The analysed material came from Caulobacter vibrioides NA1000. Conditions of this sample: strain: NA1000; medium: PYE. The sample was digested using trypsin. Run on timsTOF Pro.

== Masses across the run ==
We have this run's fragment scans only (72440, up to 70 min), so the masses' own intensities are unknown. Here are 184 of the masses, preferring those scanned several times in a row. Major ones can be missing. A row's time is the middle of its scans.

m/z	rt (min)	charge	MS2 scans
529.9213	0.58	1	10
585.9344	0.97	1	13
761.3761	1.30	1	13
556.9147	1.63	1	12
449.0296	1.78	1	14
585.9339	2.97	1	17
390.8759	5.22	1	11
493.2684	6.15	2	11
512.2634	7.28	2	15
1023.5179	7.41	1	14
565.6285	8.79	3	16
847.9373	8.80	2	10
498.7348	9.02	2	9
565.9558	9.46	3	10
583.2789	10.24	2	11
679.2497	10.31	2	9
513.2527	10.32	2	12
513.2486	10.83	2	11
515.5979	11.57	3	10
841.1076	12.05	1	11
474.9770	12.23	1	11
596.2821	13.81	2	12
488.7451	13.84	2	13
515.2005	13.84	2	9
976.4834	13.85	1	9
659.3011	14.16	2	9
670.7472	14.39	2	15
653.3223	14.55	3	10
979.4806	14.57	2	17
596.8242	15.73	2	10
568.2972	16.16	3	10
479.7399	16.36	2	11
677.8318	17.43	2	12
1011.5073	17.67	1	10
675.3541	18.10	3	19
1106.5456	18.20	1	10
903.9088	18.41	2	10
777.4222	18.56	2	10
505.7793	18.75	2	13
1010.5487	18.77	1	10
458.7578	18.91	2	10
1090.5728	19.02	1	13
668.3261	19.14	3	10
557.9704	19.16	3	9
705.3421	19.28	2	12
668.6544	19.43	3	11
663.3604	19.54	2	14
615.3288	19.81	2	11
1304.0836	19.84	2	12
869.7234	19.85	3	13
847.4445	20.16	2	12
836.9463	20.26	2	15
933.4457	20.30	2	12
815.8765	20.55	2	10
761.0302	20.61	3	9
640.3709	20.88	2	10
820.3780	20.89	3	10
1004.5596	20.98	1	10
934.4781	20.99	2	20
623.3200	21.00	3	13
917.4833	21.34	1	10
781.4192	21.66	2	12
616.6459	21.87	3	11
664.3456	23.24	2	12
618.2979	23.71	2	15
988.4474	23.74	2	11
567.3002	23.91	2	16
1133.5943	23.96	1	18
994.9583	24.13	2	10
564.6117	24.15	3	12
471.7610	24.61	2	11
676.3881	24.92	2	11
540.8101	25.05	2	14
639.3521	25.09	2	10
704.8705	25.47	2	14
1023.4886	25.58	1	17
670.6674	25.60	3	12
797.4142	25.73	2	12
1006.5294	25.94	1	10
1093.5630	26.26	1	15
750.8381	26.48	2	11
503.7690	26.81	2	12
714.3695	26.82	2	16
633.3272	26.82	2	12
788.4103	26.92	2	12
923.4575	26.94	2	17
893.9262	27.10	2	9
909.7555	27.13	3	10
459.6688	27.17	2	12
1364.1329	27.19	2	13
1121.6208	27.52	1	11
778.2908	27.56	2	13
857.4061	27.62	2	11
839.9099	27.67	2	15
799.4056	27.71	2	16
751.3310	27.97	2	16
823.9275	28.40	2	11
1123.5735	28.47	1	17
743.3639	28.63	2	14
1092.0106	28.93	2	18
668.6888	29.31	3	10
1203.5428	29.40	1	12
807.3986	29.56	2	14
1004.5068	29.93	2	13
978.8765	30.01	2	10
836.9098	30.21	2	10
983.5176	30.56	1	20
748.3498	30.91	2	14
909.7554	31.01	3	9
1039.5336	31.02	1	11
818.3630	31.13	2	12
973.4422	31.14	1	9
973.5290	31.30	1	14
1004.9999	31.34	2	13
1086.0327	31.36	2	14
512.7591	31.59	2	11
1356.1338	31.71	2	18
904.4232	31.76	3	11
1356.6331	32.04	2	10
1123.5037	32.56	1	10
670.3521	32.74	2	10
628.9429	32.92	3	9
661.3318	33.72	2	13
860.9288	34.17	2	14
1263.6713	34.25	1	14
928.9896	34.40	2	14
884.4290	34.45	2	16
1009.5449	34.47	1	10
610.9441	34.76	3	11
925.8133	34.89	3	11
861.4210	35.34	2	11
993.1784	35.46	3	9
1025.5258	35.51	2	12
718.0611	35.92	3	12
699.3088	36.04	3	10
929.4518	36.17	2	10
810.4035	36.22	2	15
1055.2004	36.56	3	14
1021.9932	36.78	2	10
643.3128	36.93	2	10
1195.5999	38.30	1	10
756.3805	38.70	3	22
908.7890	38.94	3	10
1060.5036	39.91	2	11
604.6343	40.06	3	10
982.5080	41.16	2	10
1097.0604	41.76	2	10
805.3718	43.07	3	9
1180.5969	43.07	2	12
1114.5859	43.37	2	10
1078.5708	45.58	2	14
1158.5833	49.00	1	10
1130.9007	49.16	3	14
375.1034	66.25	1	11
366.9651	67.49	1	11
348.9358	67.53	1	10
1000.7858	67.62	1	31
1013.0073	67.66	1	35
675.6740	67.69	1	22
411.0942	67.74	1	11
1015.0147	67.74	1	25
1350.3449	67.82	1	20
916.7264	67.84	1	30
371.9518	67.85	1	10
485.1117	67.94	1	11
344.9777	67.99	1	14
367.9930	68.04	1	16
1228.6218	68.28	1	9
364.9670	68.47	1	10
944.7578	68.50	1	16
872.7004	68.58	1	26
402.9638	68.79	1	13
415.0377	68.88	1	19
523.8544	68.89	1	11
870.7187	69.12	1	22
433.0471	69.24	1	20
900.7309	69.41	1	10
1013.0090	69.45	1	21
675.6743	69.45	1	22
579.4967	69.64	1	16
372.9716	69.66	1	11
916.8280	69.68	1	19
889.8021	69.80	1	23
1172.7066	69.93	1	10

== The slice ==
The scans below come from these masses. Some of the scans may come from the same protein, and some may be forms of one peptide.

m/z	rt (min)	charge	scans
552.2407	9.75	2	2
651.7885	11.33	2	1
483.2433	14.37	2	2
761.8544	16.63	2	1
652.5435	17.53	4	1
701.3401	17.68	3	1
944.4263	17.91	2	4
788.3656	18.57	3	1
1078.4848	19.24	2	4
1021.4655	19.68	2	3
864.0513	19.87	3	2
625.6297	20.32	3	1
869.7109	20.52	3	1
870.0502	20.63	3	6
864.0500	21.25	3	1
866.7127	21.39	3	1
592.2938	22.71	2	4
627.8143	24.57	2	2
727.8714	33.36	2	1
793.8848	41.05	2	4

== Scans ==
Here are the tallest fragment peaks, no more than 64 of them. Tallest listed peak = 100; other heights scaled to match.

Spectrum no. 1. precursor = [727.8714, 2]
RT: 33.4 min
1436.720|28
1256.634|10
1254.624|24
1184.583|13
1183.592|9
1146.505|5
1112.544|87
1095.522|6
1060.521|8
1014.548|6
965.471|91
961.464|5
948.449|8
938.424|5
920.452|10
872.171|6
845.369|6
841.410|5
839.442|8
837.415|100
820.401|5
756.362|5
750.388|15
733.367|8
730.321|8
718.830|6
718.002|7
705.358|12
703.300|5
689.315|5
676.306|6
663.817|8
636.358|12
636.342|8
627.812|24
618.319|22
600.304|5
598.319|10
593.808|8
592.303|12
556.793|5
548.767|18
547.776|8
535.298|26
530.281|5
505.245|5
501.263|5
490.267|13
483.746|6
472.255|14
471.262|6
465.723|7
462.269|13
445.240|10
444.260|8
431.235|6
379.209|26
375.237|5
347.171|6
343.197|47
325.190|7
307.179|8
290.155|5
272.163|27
Peak labels:
b3: 272.16
b4-H2O: 325.19
b4: 343.20
internal AFQ: 347.17
y3: 379.21
a5: 462.27
b5-H2O: 472.26
b5: 490.27
y5: 535.30
y10-H2O(2+): 547.78
y11(2+): 592.30
b6-H2O: 600.30
b6: 618.32
y12(2+): 627.81
y6: 636.34
b7: 705.36
y7-NH3: 733.37
y7: 750.39
y8-NH3: 820.40
y8: 837.42
b9: 920.45
y9-NH3: 948.45
y9: 965.47
y10-NH3: 1095.52
y10: 1112.54
y11: 1183.59
y12: 1254.62
Rank 1: SLAAFQSNTGVGFR, very high, 99%

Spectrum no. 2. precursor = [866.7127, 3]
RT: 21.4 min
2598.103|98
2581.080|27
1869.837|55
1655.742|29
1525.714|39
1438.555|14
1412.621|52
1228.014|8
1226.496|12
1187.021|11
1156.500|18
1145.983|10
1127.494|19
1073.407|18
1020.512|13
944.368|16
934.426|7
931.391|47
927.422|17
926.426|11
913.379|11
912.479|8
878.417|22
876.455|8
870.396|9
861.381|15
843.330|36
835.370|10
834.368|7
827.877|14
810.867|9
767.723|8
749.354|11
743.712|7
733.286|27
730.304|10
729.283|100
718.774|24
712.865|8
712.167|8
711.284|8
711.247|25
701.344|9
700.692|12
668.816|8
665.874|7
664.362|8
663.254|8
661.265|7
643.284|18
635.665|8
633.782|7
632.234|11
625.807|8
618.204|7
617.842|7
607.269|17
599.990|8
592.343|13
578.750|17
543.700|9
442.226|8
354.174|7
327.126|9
Peak labels:
internal PGAGA: 354.17
internal AQIE: 442.23
b11(2+): 578.75
b12(2+): 607.27
y5: 632.23
b13-H2O(2+): 633.78
y6: 729.28
b6: 733.29
b16(2+): 827.88
y16(2+): 834.37
y7: 843.33
b17(2+): 878.42
b8-H2O: 913.38
b18-H2O(2+): 926.43
b8: 931.39
y8: 944.37
y9: 1073.41
b11: 1156.50
b23(2+): 1226.50
b14: 1412.62
b15: 1525.71
b18: 1869.84
prec: 2598.10
Rank 1: EDTC[Carbamidomethyl]ARPTPGAGAQIETNPGNC[Trioxidation]YK, very low, 35% / something unlisted, moderate, 65%

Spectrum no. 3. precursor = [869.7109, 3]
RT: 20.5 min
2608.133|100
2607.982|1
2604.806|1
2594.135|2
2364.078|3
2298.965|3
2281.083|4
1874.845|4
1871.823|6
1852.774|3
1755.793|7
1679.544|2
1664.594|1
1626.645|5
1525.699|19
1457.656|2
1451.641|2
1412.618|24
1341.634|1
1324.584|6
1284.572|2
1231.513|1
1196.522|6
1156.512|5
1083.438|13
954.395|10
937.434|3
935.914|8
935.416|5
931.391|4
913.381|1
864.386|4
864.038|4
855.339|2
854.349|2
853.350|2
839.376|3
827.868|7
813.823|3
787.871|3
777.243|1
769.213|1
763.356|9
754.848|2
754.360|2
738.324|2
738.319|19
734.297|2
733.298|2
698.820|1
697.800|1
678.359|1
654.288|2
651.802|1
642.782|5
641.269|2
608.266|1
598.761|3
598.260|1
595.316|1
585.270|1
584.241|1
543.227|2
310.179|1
Peak labels:
y2: 310.18
b10(2+): 543.23
y4: 584.24
b12-H2O(2+): 598.26
b12-NH3(2+): 598.76
y5: 641.27
b13(2+): 642.78
b14-H2O(2+): 697.80
b6: 733.30
y6: 738.32
b15-H2O(2+): 754.36
b15-NH3(2+): 754.85
b15(2+): 763.36
b16(2+): 827.87
prec-NH3(3+): 864.04
b8-H2O: 913.38
b8: 931.39
b18(2+): 935.42
b18(2+) isotope: 935.91
b11: 1156.51
b12-NH3: 1196.52
b13: 1284.57
b14: 1412.62
y13: 1451.64
b15: 1525.70
b17: 1755.79
y18: 1874.85
Rank 1: EDTC[Carbamidomethyl]ARPTPGAGAQIETNPGNC[Carbamidomethyl]YK, high, 90%

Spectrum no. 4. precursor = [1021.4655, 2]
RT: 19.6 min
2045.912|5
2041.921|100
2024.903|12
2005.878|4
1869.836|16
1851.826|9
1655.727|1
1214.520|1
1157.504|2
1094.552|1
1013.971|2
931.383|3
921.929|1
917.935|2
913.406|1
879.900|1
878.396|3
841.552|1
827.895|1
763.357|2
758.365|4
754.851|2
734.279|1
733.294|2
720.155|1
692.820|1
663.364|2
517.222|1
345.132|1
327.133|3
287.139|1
Against scan 3, the neutral mass is about 565.19 Da lighter. The peaks in common include that scan's b6, b8 and b15(2+).
Peak labels:
y3: 287.14
y5: 517.22
b6: 733.29
b15-NH3(2+): 754.85
y7: 758.37
b15(2+): 763.36
b16(2+): 827.90
b17(2+): 878.40
b8: 931.38
b18-H2O: 1851.83
b18: 1869.84
prec: 2041.92
Rank 1: EDTC[Carbamidomethyl]ARPTPGAGAQIETNPG, high, 90%

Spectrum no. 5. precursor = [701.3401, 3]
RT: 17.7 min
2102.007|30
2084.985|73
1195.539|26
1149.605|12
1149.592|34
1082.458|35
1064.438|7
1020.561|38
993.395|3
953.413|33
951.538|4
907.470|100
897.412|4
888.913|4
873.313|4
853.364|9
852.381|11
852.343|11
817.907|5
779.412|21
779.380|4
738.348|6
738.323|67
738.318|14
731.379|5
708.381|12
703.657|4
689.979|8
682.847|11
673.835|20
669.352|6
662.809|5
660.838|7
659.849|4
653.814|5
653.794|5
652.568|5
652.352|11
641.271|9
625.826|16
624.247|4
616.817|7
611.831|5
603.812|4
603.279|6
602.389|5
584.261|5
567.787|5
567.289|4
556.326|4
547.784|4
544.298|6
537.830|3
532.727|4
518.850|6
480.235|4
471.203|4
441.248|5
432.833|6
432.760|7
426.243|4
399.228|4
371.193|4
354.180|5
Compared with scan 3, this peptide measures about 505.11 Da lighter. The peaks in common include that scan's y5 and y6. Shifted by that mass, divided by the ion's charge: scan 3's b18(2+) to 682.85 (b14(2+) here).
Peak labels:
internal QIE: 371.19
b4: 426.24
y9-H2O(2+): 532.73
y4: 584.26
b13-H2O(2+): 616.82
y5-NH3: 624.25
b13(2+): 625.83
y5: 641.27
y11-NH3(2+): 653.79
b14-H2O(2+): 673.84
b14(2+): 682.85
b8: 708.38
b15(2+): 731.38
y6: 738.32
b9: 779.41
y7: 852.38
b10: 907.47
y8: 953.41
b11: 1020.56
y9-H2O: 1064.44
y9: 1082.46
b12: 1149.61
y10: 1195.54
prec: 2102.01
Rank 1: ARPTPGAGAQIETNPGNC[Carbamidomethyl]YK, very high, 99%

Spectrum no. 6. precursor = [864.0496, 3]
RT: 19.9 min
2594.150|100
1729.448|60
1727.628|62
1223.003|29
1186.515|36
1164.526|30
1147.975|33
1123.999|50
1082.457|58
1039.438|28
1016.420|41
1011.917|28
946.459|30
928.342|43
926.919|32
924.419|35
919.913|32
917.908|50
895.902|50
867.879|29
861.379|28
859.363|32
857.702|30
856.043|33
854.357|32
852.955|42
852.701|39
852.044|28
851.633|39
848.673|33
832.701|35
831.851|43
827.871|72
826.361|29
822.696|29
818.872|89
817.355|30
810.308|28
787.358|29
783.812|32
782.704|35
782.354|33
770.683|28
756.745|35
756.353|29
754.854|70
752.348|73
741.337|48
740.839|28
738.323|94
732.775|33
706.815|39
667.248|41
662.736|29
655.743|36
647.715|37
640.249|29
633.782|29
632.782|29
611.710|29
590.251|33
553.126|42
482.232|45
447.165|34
Peak labels:
b13-H2O(2+): 633.78
y6: 738.32
b15(2+): 754.85
b17-NH3(2+): 861.38
b18-H2O(2+): 917.91
b18(2+): 926.92
y9: 1082.46
y22-H2O(2+): 1164.53
Rank 1: EDTC[Carbamidomethyl]ARPTPGAGAQ[Ammonia-loss]IETNPGNC[Carbamidomethyl]YK, very low, 15% / EDTC[Carbamidomethyl]ARPTPGAGAQIETN[Ammonia-loss]PGNC[Carbamidomethyl]YK, very low, 15% / something unlisted, moderate, 70%
Same sequence; the site is what is uncertain.

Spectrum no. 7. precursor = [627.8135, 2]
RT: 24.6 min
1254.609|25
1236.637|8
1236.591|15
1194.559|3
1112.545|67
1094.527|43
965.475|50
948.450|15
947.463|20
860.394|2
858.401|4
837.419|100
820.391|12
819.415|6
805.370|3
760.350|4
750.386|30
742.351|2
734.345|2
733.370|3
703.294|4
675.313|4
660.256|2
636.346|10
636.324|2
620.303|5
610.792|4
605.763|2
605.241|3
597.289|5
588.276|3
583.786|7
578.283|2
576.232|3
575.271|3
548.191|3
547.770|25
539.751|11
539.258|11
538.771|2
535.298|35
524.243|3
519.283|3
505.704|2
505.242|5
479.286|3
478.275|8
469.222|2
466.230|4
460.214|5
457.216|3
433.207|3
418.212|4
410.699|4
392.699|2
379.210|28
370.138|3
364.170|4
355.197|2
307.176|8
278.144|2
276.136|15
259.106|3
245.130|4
Against scan 1, this peptide measures about 200.12 Da lighter. The peaks in common include scan 1's y3, y5, y6, y7, y8, y9 and y10. Moved by the same mass: scan 1's b6 to 418.21 (b4 here), b7 to 505.24 (b5 here).
Peak labels:
internal FQ: 276.14
y3: 379.21
y8-NH3(2+): 410.70
b4: 418.21
y4: 478.28
b5: 505.24
y5: 535.30
y10-H2O(2+): 547.77
y11-NH3(2+): 583.79
y6: 636.35
b7-NH3: 703.29
y7-NH3: 733.37
y7: 750.39
y8-H2O: 819.42
y8-NH3: 820.39
y8: 837.42
b9-H2O: 858.40
y9-H2O: 947.46
y9-NH3: 948.45
y9: 965.48
y10-H2O: 1094.53
y10: 1112.55
Rank 1: AAFQSNTGVGFR, very high, 99%

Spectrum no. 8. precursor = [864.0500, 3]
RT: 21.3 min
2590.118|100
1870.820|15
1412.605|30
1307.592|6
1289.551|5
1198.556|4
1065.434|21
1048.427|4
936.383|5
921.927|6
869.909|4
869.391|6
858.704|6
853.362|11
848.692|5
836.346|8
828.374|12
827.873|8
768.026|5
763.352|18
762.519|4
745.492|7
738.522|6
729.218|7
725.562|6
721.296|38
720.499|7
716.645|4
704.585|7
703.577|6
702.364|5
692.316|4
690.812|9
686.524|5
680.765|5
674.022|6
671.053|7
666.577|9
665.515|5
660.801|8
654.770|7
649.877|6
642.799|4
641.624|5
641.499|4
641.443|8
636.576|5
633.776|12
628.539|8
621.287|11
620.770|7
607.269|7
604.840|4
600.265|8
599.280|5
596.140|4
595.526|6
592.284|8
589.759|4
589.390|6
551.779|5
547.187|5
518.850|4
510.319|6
Peak labels:
y10(2+): 589.76
b12(2+): 607.27
b13-H2O(2+): 633.78
y6: 721.30
b15(2+): 763.35
b16(2+): 827.87
b16(2+) isotope: 828.37
b17-H2O(2+): 869.39
y8: 936.38
y9: 1065.43
y11-NH3: 1289.55
b14: 1412.61
prec: 2590.12
Rank 1: EDTC[Carbamidomethyl]ARPTPGAGAQIETNPGN[Ammonia-loss]C[Carbamidomethyl]YK, very low, 25% / something unlisted, moderate, 75%

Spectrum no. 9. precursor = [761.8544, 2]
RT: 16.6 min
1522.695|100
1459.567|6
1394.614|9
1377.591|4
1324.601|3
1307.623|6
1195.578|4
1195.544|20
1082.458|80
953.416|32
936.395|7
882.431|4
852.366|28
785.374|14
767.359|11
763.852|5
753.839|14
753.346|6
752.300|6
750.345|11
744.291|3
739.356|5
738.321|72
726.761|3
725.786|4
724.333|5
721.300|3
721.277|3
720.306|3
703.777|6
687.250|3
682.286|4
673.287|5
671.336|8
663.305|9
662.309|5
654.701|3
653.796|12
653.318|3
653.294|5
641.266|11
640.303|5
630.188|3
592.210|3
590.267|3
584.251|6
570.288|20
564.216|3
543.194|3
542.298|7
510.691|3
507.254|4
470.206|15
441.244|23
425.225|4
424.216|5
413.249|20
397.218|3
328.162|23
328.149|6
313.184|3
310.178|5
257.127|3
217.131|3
Relative to scan 5, this peptide measures about 579.30 Da lighter. The peaks in common include scan 5's y4, y5, y6, y7, y8, y9 and y10. Shifted by that mass: scan 5's b10 to 328.16 (b4 here), b12 to 570.29 (b6 here).
Peak labels:
y2: 310.18
b4: 328.16
a5: 413.25
b5-NH3: 424.22
b5: 441.24
y3: 470.21
b6: 570.29
y4: 584.25
y5: 641.27
y11-H2O(2+): 653.29
b7-H2O: 653.32
y11-NH3(2+): 653.80
y11(2+): 662.31
b7: 671.34
y6-NH3: 721.30
y6: 738.32
prec-NH3(2+): 753.35
b8-H2O: 767.36
b8: 785.37
y7: 852.37
b9: 882.43
y8-NH3: 936.40
y8: 953.42
y9: 1082.46
y10: 1195.54
y12-NH3: 1377.59
y12: 1394.61
prec: 1522.70
Rank 1: AGAQIETNPGNC[Carbamidomethyl]YK, very high, 99%

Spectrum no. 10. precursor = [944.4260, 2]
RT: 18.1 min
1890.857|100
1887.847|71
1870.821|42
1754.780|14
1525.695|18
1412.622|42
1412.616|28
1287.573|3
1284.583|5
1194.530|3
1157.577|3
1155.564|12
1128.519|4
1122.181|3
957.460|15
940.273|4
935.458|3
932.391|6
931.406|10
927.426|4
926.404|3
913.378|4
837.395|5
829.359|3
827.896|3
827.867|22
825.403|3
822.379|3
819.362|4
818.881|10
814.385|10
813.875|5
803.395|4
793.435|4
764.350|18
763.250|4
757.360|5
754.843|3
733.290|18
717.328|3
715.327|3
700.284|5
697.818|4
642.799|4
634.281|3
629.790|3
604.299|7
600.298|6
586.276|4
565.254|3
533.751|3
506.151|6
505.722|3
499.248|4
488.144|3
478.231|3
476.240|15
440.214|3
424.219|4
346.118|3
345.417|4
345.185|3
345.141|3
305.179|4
Compared with scan 3, this peptide measures about 719.27 Da lighter. Recurring here: that scan's b6, b8, b13, b14, b15 and b16(2+). Moved by the same mass: that scan's y18 to 1155.56 (y12 here).
Peak labels:
y3-H2O: 345.14
b3: 346.12
internal PTPGA: 424.22
y4: 476.24
b4-H2O: 488.14
b9-H2O(2+): 505.72
b4: 506.15
y5-H2O: 586.28
y5: 604.30
b13-NH3(2+): 634.28
b14-H2O(2+): 697.82
y7-NH3: 715.33
b6: 733.29
b15-NH3(2+): 754.84
y8: 803.40
y16-NH3(2+): 813.88
b16-H2O(2+): 818.88
b16-NH3(2+): 819.36
y16(2+): 822.38
b16(2+): 827.87
b8-H2O: 913.38
b8: 931.41
y10: 957.46
y12: 1155.56
b13: 1284.58
b14: 1412.62
b15: 1525.70
prec: 1887.85
Rank 1: EDTC[Carbamidomethyl]ARPTPGAGAQIETN, very high, 99%

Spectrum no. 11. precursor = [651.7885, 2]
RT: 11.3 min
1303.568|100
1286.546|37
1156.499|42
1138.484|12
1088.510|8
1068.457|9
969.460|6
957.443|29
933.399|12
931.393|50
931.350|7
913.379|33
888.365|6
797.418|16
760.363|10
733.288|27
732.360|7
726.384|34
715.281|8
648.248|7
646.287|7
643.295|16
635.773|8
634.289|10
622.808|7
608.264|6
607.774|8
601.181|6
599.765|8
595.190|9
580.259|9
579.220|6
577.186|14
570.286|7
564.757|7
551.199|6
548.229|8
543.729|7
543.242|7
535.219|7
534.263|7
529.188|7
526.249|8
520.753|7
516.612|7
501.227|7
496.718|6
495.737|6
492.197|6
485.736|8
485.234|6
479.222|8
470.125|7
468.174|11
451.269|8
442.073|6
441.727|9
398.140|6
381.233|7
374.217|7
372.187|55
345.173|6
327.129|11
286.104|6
Compared with scan 10, the neutral mass is about 585.28 Da lighter. The peaks in common include that scan's b6 and b8. Shifted by that mass: that scan's y10 to 372.19 (y5 here), y12 to 570.29 (y7 here).
Peak labels:
y5: 372.19
y10(2+): 479.22
y11-H2O(2+): 520.75
b10(2+): 543.24
y7: 570.29
b5: 577.19
b6-H2O: 715.28
y8: 726.38
b6: 733.29
y9: 797.42
b8-H2O: 913.38
b8: 931.39
y10: 957.44
b10-NH3: 1068.46
b11-H2O: 1138.48
b11: 1156.50
Rank 1: EDTC[Carbamidomethyl]ARPTPGAGA, very high, 99%

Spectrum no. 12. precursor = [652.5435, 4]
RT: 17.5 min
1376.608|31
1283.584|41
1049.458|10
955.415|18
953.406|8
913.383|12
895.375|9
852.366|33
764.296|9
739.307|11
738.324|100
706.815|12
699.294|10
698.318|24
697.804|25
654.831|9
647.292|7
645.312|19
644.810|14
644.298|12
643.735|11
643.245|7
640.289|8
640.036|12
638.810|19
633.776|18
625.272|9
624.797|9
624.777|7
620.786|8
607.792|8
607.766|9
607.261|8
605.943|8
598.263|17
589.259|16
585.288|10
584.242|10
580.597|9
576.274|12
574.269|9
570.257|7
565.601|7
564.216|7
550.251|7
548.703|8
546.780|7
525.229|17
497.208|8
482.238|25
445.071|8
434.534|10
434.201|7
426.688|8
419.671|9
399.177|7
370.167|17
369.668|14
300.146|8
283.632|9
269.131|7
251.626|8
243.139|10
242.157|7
Compared with scan 5, this peptide measures about 505.15 Da heavier. Shared peaks include scan 5's y6, y7 and y8.
Peak labels:
y6(2+): 369.67
y7(2+): 426.69
internal PGAGAQ: 482.24
y4: 584.24
y10-H2O(2+): 589.26
y10(2+): 598.26
b12(2+): 607.26
b12(2+) isotope: 607.77
b13-H2O(2+): 633.78
b14-H2O(2+): 697.80
b14(2+): 706.82
y6: 738.32
y7: 852.37
b8-H2O: 913.38
y8: 953.41
y12-H2O: 1376.61
Rank 1: EDTC[Carbamidomethyl]ARPTPGAGAQIETNPGNC[Carbamidomethyl]YK, high, 90%

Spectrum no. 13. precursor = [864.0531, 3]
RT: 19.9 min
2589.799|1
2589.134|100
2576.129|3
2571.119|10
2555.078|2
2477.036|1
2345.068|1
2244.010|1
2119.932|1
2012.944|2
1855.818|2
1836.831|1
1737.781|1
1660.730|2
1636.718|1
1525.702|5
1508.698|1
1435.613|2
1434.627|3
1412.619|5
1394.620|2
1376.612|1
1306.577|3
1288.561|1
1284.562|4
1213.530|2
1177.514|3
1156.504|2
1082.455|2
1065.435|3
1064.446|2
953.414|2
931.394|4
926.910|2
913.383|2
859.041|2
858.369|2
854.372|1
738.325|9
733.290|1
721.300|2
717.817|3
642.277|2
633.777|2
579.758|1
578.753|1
Peak labels: none made
Rank 1: no reliable match

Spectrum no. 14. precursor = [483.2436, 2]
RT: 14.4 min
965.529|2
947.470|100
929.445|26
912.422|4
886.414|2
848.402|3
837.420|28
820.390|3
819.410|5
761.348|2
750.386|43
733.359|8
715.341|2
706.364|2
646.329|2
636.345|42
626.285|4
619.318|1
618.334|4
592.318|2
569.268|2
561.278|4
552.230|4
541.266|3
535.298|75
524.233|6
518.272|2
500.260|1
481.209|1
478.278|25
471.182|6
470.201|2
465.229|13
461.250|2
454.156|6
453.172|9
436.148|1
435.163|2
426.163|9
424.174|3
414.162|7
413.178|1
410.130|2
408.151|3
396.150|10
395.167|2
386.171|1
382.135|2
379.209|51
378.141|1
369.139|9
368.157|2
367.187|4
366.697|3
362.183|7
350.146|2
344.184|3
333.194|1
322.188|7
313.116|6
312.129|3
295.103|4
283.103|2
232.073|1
Relative to scan 7, the neutral mass is about 289.14 Da lighter. The peaks in common include scan 7's y3, y4, y5, y6, y7 and y8.
Peak labels:
b3-H2O: 312.13
b3-NH3: 313.12
y2: 322.19
y3-NH3: 362.18
y7-H2O(2+): 366.70
y7-NH3(2+): 367.19
y3: 379.21
b4-H2O: 413.18
b4-NH3: 414.16
y4-NH3: 461.25
b5-H2O: 470.20
b5-NH3: 471.18
y4: 478.28
y5-NH3: 518.27
y5: 535.30
b6-H2O: 569.27
y6-H2O: 618.33
y6-NH3: 619.32
b7-H2O: 626.29
y6: 636.35
y7-NH3: 733.36
y7: 750.39
y8-H2O: 819.41
y8-NH3: 820.39
y8: 837.42
Rank 1: QSNTGVGFR, very high, 99%

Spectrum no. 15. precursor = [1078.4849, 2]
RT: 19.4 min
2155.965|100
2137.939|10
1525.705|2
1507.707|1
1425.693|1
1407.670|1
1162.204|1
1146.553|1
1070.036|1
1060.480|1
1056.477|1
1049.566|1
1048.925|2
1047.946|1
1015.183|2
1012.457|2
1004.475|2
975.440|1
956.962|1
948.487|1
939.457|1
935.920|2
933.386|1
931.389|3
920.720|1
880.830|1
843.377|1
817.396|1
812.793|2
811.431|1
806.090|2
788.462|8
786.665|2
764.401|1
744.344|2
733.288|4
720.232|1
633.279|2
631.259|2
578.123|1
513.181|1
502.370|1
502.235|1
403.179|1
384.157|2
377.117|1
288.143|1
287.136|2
Compared with scan 4, this peptide measures about 114.04 Da heavier. Shared peaks include scan 4's b6 and b8. Moved by the same mass: scan 4's y5 to 631.26 (y6 here).
Peak labels:
y3: 287.14
y4-NH3: 384.16
y5: 502.24
y6: 631.26
b6: 733.29
y7: 744.34
y17-NH3(2+): 817.40
b8: 931.39
b19-NH3(2+): 975.44
b20(2+): 1012.46
b15-H2O: 1507.71
b15: 1525.71
prec: 2155.97
Rank 1: EDTC[Carbamidomethyl]ARPTPGAGAQIETNPGN, high, 90%

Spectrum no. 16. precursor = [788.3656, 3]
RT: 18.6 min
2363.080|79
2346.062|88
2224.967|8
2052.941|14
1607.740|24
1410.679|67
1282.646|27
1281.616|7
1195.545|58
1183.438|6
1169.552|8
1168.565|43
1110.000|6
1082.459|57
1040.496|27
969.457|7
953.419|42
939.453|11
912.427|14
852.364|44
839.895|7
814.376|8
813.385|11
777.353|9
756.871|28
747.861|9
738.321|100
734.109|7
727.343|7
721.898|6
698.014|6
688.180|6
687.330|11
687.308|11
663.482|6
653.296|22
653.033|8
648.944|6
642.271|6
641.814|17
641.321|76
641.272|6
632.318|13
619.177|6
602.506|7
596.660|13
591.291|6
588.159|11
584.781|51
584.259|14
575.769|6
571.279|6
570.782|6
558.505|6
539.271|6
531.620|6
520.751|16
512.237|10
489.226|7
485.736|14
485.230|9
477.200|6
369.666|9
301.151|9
Against scan 3, the neutral mass is about 244.04 Da lighter. Recurring here: scan 3's y5 and y6. Moved by the same mass, divided by the ion's charge: that scan's b13(2+) to 520.75 (b11(2+) here), b14 to 1168.57 (b12 here), b18(2+) to 813.39 (b16(2+) here).
Peak labels:
y6(2+): 369.67
b10(2+): 485.23
b4: 489.23
b11-NH3(2+): 512.24
b11(2+): 520.75
b12-H2O(2+): 575.77
y4: 584.26
b12(2+): 584.78
b13-H2O(2+): 632.32
y5: 641.27
b13(2+): 641.32
y11-H2O(2+): 653.30
b6: 687.33
y6: 738.32
b15-NH3(2+): 747.86
b16(2+): 813.39
y7: 852.36
b9: 912.43
y8: 953.42
b10: 969.46
b11: 1040.50
y9: 1082.46
b12: 1168.57
y10: 1195.55
b14: 1410.68
b16-H2O: 1607.74
prec: 2363.08
Rank 1: TC[Carbamidomethyl]ARPTPGAGAQIETNPGNC[Carbamidomethyl]YK, very high, 99%

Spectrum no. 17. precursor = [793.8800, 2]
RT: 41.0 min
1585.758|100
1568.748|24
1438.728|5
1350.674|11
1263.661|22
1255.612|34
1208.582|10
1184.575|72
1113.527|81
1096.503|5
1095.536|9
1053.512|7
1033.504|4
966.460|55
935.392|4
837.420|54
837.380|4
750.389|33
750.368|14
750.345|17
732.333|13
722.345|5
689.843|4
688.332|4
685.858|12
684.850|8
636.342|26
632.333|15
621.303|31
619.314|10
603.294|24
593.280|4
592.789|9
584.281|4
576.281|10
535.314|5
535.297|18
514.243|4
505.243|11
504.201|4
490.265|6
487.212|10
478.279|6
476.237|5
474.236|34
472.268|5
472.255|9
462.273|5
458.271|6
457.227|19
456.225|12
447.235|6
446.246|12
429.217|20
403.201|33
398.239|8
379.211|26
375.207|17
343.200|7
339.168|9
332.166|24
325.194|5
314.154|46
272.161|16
Against scan 1, this peptide measures about 132.02 Da heavier. Recurring here: that scan's y3, y5, y6, y7 and y8. Shifted by that mass: that scan's b6 to 750.35 (b7 here), b7 to 837.38 (b8 here).
Peak labels:
internal SLA: 272.16
b3-H2O: 314.15
b3: 332.17
internal SLAA: 343.20
a4: 375.21
y3: 379.21
b4: 403.20
a5: 446.25
b5-H2O: 456.23
b5: 474.24
y4: 478.28
y5: 535.30
y11-NH3(2+): 584.28
y11(2+): 592.79
b6-H2O: 603.29
y6-NH3: 619.31
b6: 621.30
y6: 636.34
y13(2+): 684.85
b7-H2O: 732.33
b7: 750.35
y7: 750.39
b8: 837.38
y8: 837.42
y9: 966.46
y10-H2O: 1095.54
y10-NH3: 1096.50
y10: 1113.53
y11: 1184.58
b12: 1208.58
y12: 1255.61
y13-H2O: 1350.67
Rank 1: MSLAAFQ[Deamidated]SNTGVGFR, very high, 99%

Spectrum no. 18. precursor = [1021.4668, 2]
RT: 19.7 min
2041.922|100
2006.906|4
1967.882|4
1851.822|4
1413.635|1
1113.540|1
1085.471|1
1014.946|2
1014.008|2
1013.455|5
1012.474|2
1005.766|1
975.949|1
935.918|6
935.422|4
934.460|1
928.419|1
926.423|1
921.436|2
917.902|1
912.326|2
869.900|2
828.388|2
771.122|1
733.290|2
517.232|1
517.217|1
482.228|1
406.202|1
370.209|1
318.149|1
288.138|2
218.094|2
Peak labels:
y5: 517.23
b6: 733.29
b17-NH3(2+): 869.90
b18-H2O(2+): 926.42
b18(2+): 935.42
b18(2+) isotope: 935.92
prec-H2O(2+): 1012.47
b10: 1085.47
b18-H2O: 1851.82
prec: 2041.92
Rank 1: EDTC[Carbamidomethyl]ARPTPGAGAQIETNPG, low, 60% / something unlisted, low, 40%

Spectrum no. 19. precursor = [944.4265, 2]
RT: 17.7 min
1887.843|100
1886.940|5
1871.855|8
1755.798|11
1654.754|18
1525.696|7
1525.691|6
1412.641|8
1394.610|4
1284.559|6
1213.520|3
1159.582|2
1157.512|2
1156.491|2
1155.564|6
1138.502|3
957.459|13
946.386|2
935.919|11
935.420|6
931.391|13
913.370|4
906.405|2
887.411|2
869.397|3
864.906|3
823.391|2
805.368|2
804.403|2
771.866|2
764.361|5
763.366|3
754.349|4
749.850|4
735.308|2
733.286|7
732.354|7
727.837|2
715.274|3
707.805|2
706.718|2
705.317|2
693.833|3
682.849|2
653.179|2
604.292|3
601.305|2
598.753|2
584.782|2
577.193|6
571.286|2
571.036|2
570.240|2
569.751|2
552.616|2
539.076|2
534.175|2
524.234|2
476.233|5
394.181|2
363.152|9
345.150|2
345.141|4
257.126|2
The same precursor as scan 10 and at about the same time. Recurring here: that scan's b8, b13, b14, b15, y4, y5, y10 and y12.
Peak labels:
y3-H2O: 345.14
y3: 363.15
y4: 476.23
b11-H2O(2+): 569.75
b11-NH3(2+): 570.24
b5: 577.19
b12-NH3(2+): 598.75
y5: 604.29
y14-H2O(2+): 682.85
b6-H2O: 715.27
y7: 732.35
b6: 733.29
b15-H2O(2+): 754.35
b15(2+): 763.37
y15(2+): 771.87
b17-H2O(2+): 869.40
b8-H2O: 913.37
b8: 931.39
prec-H2O(2+): 935.42
prec-NH3(2+): 935.92
y10: 957.46
b11-H2O: 1138.50
y12: 1155.56
b11: 1156.49
b12: 1213.52
b13: 1284.56
b14-H2O: 1394.61
b14: 1412.64
b15: 1525.70
b16: 1654.75
b17: 1755.80
prec: 1887.84
Rank 1: EDTC[Carbamidomethyl]ARPTPGAGAQIETN, very high, 99%

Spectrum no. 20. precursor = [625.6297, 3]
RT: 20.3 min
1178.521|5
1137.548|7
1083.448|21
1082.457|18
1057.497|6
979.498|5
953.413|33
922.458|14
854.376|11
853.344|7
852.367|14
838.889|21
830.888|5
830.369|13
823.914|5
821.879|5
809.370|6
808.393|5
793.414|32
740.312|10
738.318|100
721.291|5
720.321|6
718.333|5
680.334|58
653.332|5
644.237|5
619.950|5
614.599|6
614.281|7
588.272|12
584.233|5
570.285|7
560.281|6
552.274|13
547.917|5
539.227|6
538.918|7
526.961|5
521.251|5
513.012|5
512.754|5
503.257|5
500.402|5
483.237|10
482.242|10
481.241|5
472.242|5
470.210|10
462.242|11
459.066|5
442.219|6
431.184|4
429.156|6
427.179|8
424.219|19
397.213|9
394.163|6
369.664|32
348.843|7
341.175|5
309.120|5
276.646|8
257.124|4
Compared with scan 5, the neutral mass is about 227.13 Da lighter. Shared peaks include scan 5's y6, y7, y8 and y9. Moved by the same mass: that scan's b8 to 481.24 (b6 here), b9 to 552.27 (b7 here), b10 to 680.33 (b8 here), b11 to 793.41 (b9 here), b12 to 922.46 (b10 here).
Peak labels:
internal GAQ: 257.12
y6(2+): 369.66
b5: 424.22
internal PGNC[Carbamidomethyl]: 429.16
y3: 470.21
internal QIET: 472.24
b6: 481.24
b7: 552.27
prec-NH3(3+): 619.95
b8: 680.33
y6-NH3: 721.29
y6: 738.32
b9: 793.41
y16-NH3(2+): 830.37
y16(2+): 838.89
y7: 852.37
b10: 922.46
y8: 953.41
y9: 1082.46
b12: 1137.55
y10-NH3: 1178.52
Rank 1: PTPGAGAQIETNPGNC[Carbamidomethyl]YK, very high, 99%

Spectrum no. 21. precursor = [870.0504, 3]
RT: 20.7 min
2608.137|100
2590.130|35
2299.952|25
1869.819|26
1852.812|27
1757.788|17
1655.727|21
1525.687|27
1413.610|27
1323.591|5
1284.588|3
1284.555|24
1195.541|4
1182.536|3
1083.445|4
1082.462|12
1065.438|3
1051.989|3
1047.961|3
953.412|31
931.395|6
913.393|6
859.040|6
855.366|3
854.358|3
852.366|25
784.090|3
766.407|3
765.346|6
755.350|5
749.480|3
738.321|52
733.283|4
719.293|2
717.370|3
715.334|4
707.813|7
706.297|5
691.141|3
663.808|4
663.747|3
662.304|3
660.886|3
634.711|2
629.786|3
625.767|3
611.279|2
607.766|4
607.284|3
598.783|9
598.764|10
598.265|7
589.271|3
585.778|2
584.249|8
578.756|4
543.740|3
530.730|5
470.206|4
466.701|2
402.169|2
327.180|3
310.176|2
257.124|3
Against scan 12, the neutral mass is about 0.98 Da heavier. Recurring here: scan 12's y4, y6, y7, y8 and y10(2+).
Peak labels:
internal GAGA: 257.12
y2: 310.18
y3: 470.21
b11(2+): 578.76
y4: 584.25
y10-H2O(2+): 589.27
y10(2+): 598.27
y10(2+) isotope: 598.76
b6: 733.28
y6: 738.32
y7: 852.37
b8-H2O: 913.39
b8: 931.40
y8: 953.41
y20(2+): 1051.99
y9-NH3: 1065.44
y9: 1082.46
y22(2+): 1182.54
y10: 1195.54
b13: 1284.56
b14: 1413.61
b16: 1655.73
b18-H2O: 1852.81
prec: 2608.14
Rank 1: EDTC[Carbamidomethyl]ARPTPGAGAQ[Deamidated]IETNPGNC[Carbamidomethyl]YK, high, 90%

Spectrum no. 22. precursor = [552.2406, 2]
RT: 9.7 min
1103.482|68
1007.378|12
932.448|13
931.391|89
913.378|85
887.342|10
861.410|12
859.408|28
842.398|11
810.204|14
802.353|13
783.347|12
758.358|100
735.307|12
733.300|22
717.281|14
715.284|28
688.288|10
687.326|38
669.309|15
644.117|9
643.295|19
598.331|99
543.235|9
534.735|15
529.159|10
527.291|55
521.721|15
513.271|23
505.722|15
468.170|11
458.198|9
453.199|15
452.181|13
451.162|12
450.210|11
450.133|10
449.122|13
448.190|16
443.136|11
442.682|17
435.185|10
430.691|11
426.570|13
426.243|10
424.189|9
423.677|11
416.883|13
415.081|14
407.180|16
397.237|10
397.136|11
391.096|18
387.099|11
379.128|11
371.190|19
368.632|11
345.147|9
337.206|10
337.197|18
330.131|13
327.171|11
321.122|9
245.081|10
Compared with scan 11, this peptide measures about 199.10 Da lighter. Recurring here: that scan's b6 and b8. Moved by the same mass: scan 11's y7 to 371.19 (y4 here), y8 to 527.29 (y5 here), y9 to 598.33 (y6 here), y10 to 758.36 (y7 here).
Peak labels:
b2: 245.08
y4: 371.19
internal ARPT: 426.24
b9-H2O(2+): 505.72
y5: 527.29
prec-H2O(2+): 543.24
y6: 598.33
b6-H2O: 715.28
b6: 733.30
y7: 758.36
y8: 859.41
b8-H2O: 913.38
b8: 931.39
prec: 1103.48
Rank 1: EDTC[Carbamidomethyl]ARPTPG, very high, 99%

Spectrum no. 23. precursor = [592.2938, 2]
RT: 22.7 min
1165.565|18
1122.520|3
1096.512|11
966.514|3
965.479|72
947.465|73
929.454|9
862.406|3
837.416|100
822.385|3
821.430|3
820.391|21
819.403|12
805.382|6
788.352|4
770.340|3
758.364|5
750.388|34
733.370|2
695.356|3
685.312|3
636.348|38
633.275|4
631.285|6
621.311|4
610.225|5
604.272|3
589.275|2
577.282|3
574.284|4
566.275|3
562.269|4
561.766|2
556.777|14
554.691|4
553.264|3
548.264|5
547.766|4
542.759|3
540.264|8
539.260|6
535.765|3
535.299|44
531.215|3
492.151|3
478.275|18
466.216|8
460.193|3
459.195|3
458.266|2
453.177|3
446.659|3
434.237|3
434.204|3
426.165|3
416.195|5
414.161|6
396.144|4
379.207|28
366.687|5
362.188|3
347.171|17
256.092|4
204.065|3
Against scan 7, this peptide measures about 71.04 Da lighter. Recurring here: that scan's y3, y4, y5, y6, y7, y8 and y9. Shifted by that mass: scan 7's b4 to 347.17 (b3 here), b5 to 434.20 (b4 here).
Peak labels:
b3: 347.17
y7-H2O(2+): 366.69
y3: 379.21
b4-H2O: 416.20
b4: 434.20
y4: 478.28
b5-NH3: 531.22
y5: 535.30
y10-H2O(2+): 547.77
y10-NH3(2+): 548.26
y10(2+): 556.78
b6-H2O: 631.29
y6: 636.35
y7-NH3: 733.37
y7: 750.39
b8-NH3: 788.35
b8: 805.38
y8-H2O: 819.40
y8-NH3: 820.39
y8: 837.42
b9: 862.41
y9-H2O: 947.47
y9: 965.48
Rank 1: AFQSNTGVGFR, very high, 99%

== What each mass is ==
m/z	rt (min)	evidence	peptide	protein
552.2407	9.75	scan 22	EDTC[Carbamidomethyl]ARPTPG	TonB-dependent receptor (A0A0H3C4Q2)
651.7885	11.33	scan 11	EDTC[Carbamidomethyl]ARPTPGAGA	TonB-dependent receptor (A0A0H3C4Q2)
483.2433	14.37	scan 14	QSNTGVGFR	TonB-dependent receptor (A0A0H3C4Q2)
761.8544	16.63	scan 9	AGAQIETNPGNC[Carbamidomethyl]YK	TonB-dependent receptor (A0A0H3C4Q2)
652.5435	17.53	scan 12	EDTC[Carbamidomethyl]ARPTPGAGAQIETNPGNC[Carbamidomethyl]YK	TonB-dependent receptor (A0A0H3C4Q2)
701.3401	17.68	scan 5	ARPTPGAGAQIETNPGNC[Carbamidomethyl]YK	TonB-dependent receptor (A0A0H3C4Q2)
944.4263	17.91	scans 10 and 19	EDTC[Carbamidomethyl]ARPTPGAGAQIETN	TonB-dependent receptor (A0A0H3C4Q2)
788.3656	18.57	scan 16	TC[Carbamidomethyl]ARPTPGAGAQIETNPGNC[Carbamidomethyl]YK	TonB-dependent receptor (A0A0H3C4Q2)
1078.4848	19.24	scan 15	EDTC[Carbamidomethyl]ARPTPGAGAQIETNPGN	TonB-dependent receptor (A0A0H3C4Q2)
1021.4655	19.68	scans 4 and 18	EDTC[Carbamidomethyl]ARPTPGAGAQIETNPG	TonB-dependent receptor (A0A0H3C4Q2)
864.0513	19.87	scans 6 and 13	EDTC[Carbamidomethyl]ARPTPGAGAQ[Ammonia-loss]IETNPGNC[Carbamidomethyl]YK (only a guess)	TonB-dependent receptor (A0A0H3C4Q2), if the peptide is right
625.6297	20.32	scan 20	PTPGAGAQIETNPGNC[Carbamidomethyl]YK	TonB-dependent receptor (A0A0H3C4Q2)
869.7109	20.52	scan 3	EDTC[Carbamidomethyl]ARPTPGAGAQIETNPGNC[Carbamidomethyl]YK	TonB-dependent receptor (A0A0H3C4Q2)
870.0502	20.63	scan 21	EDTC[Carbamidomethyl]ARPTPGAGAQ[Deamidated]IETNPGNC[Carbamidomethyl]YK	TonB-dependent receptor (A0A0H3C4Q2)
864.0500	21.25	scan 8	EDTC[Carbamidomethyl]ARPTPGAGAQIETNPGN[Ammonia-loss]C[Carbamidomethyl]YK (only a guess)	TonB-dependent receptor (A0A0H3C4Q2), if the peptide is right
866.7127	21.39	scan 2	EDTC[Carbamidomethyl]ARPTPGAGAQIETNPGNC[Trioxidation]YK (only a guess)	TonB-dependent receptor (A0A0H3C4Q2), if the peptide is right
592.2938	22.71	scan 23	AFQSNTGVGFR	TonB-dependent receptor (A0A0H3C4Q2)
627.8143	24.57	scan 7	AAFQSNTGVGFR	TonB-dependent receptor (A0A0H3C4Q2)
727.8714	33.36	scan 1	SLAAFQSNTGVGFR	TonB-dependent receptor (A0A0H3C4Q2)
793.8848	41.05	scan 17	MSLAAFQ[Deamidated]SNTGVGFR	TonB-dependent receptor (A0A0H3C4Q2)

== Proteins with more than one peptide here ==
- Scans 1, 3, 4, 5, 7, 9, 10, 11, 12, 14, 15, 16, 17, 19, 20, 21, 22 and 23: 15 peptides of TonB-dependent receptor (CCNA_00210, A0A0H3C4Q2). These scans cover residues 261-299 of its 803 residues. Scans 2, 6, 8 and 18 may belong here too.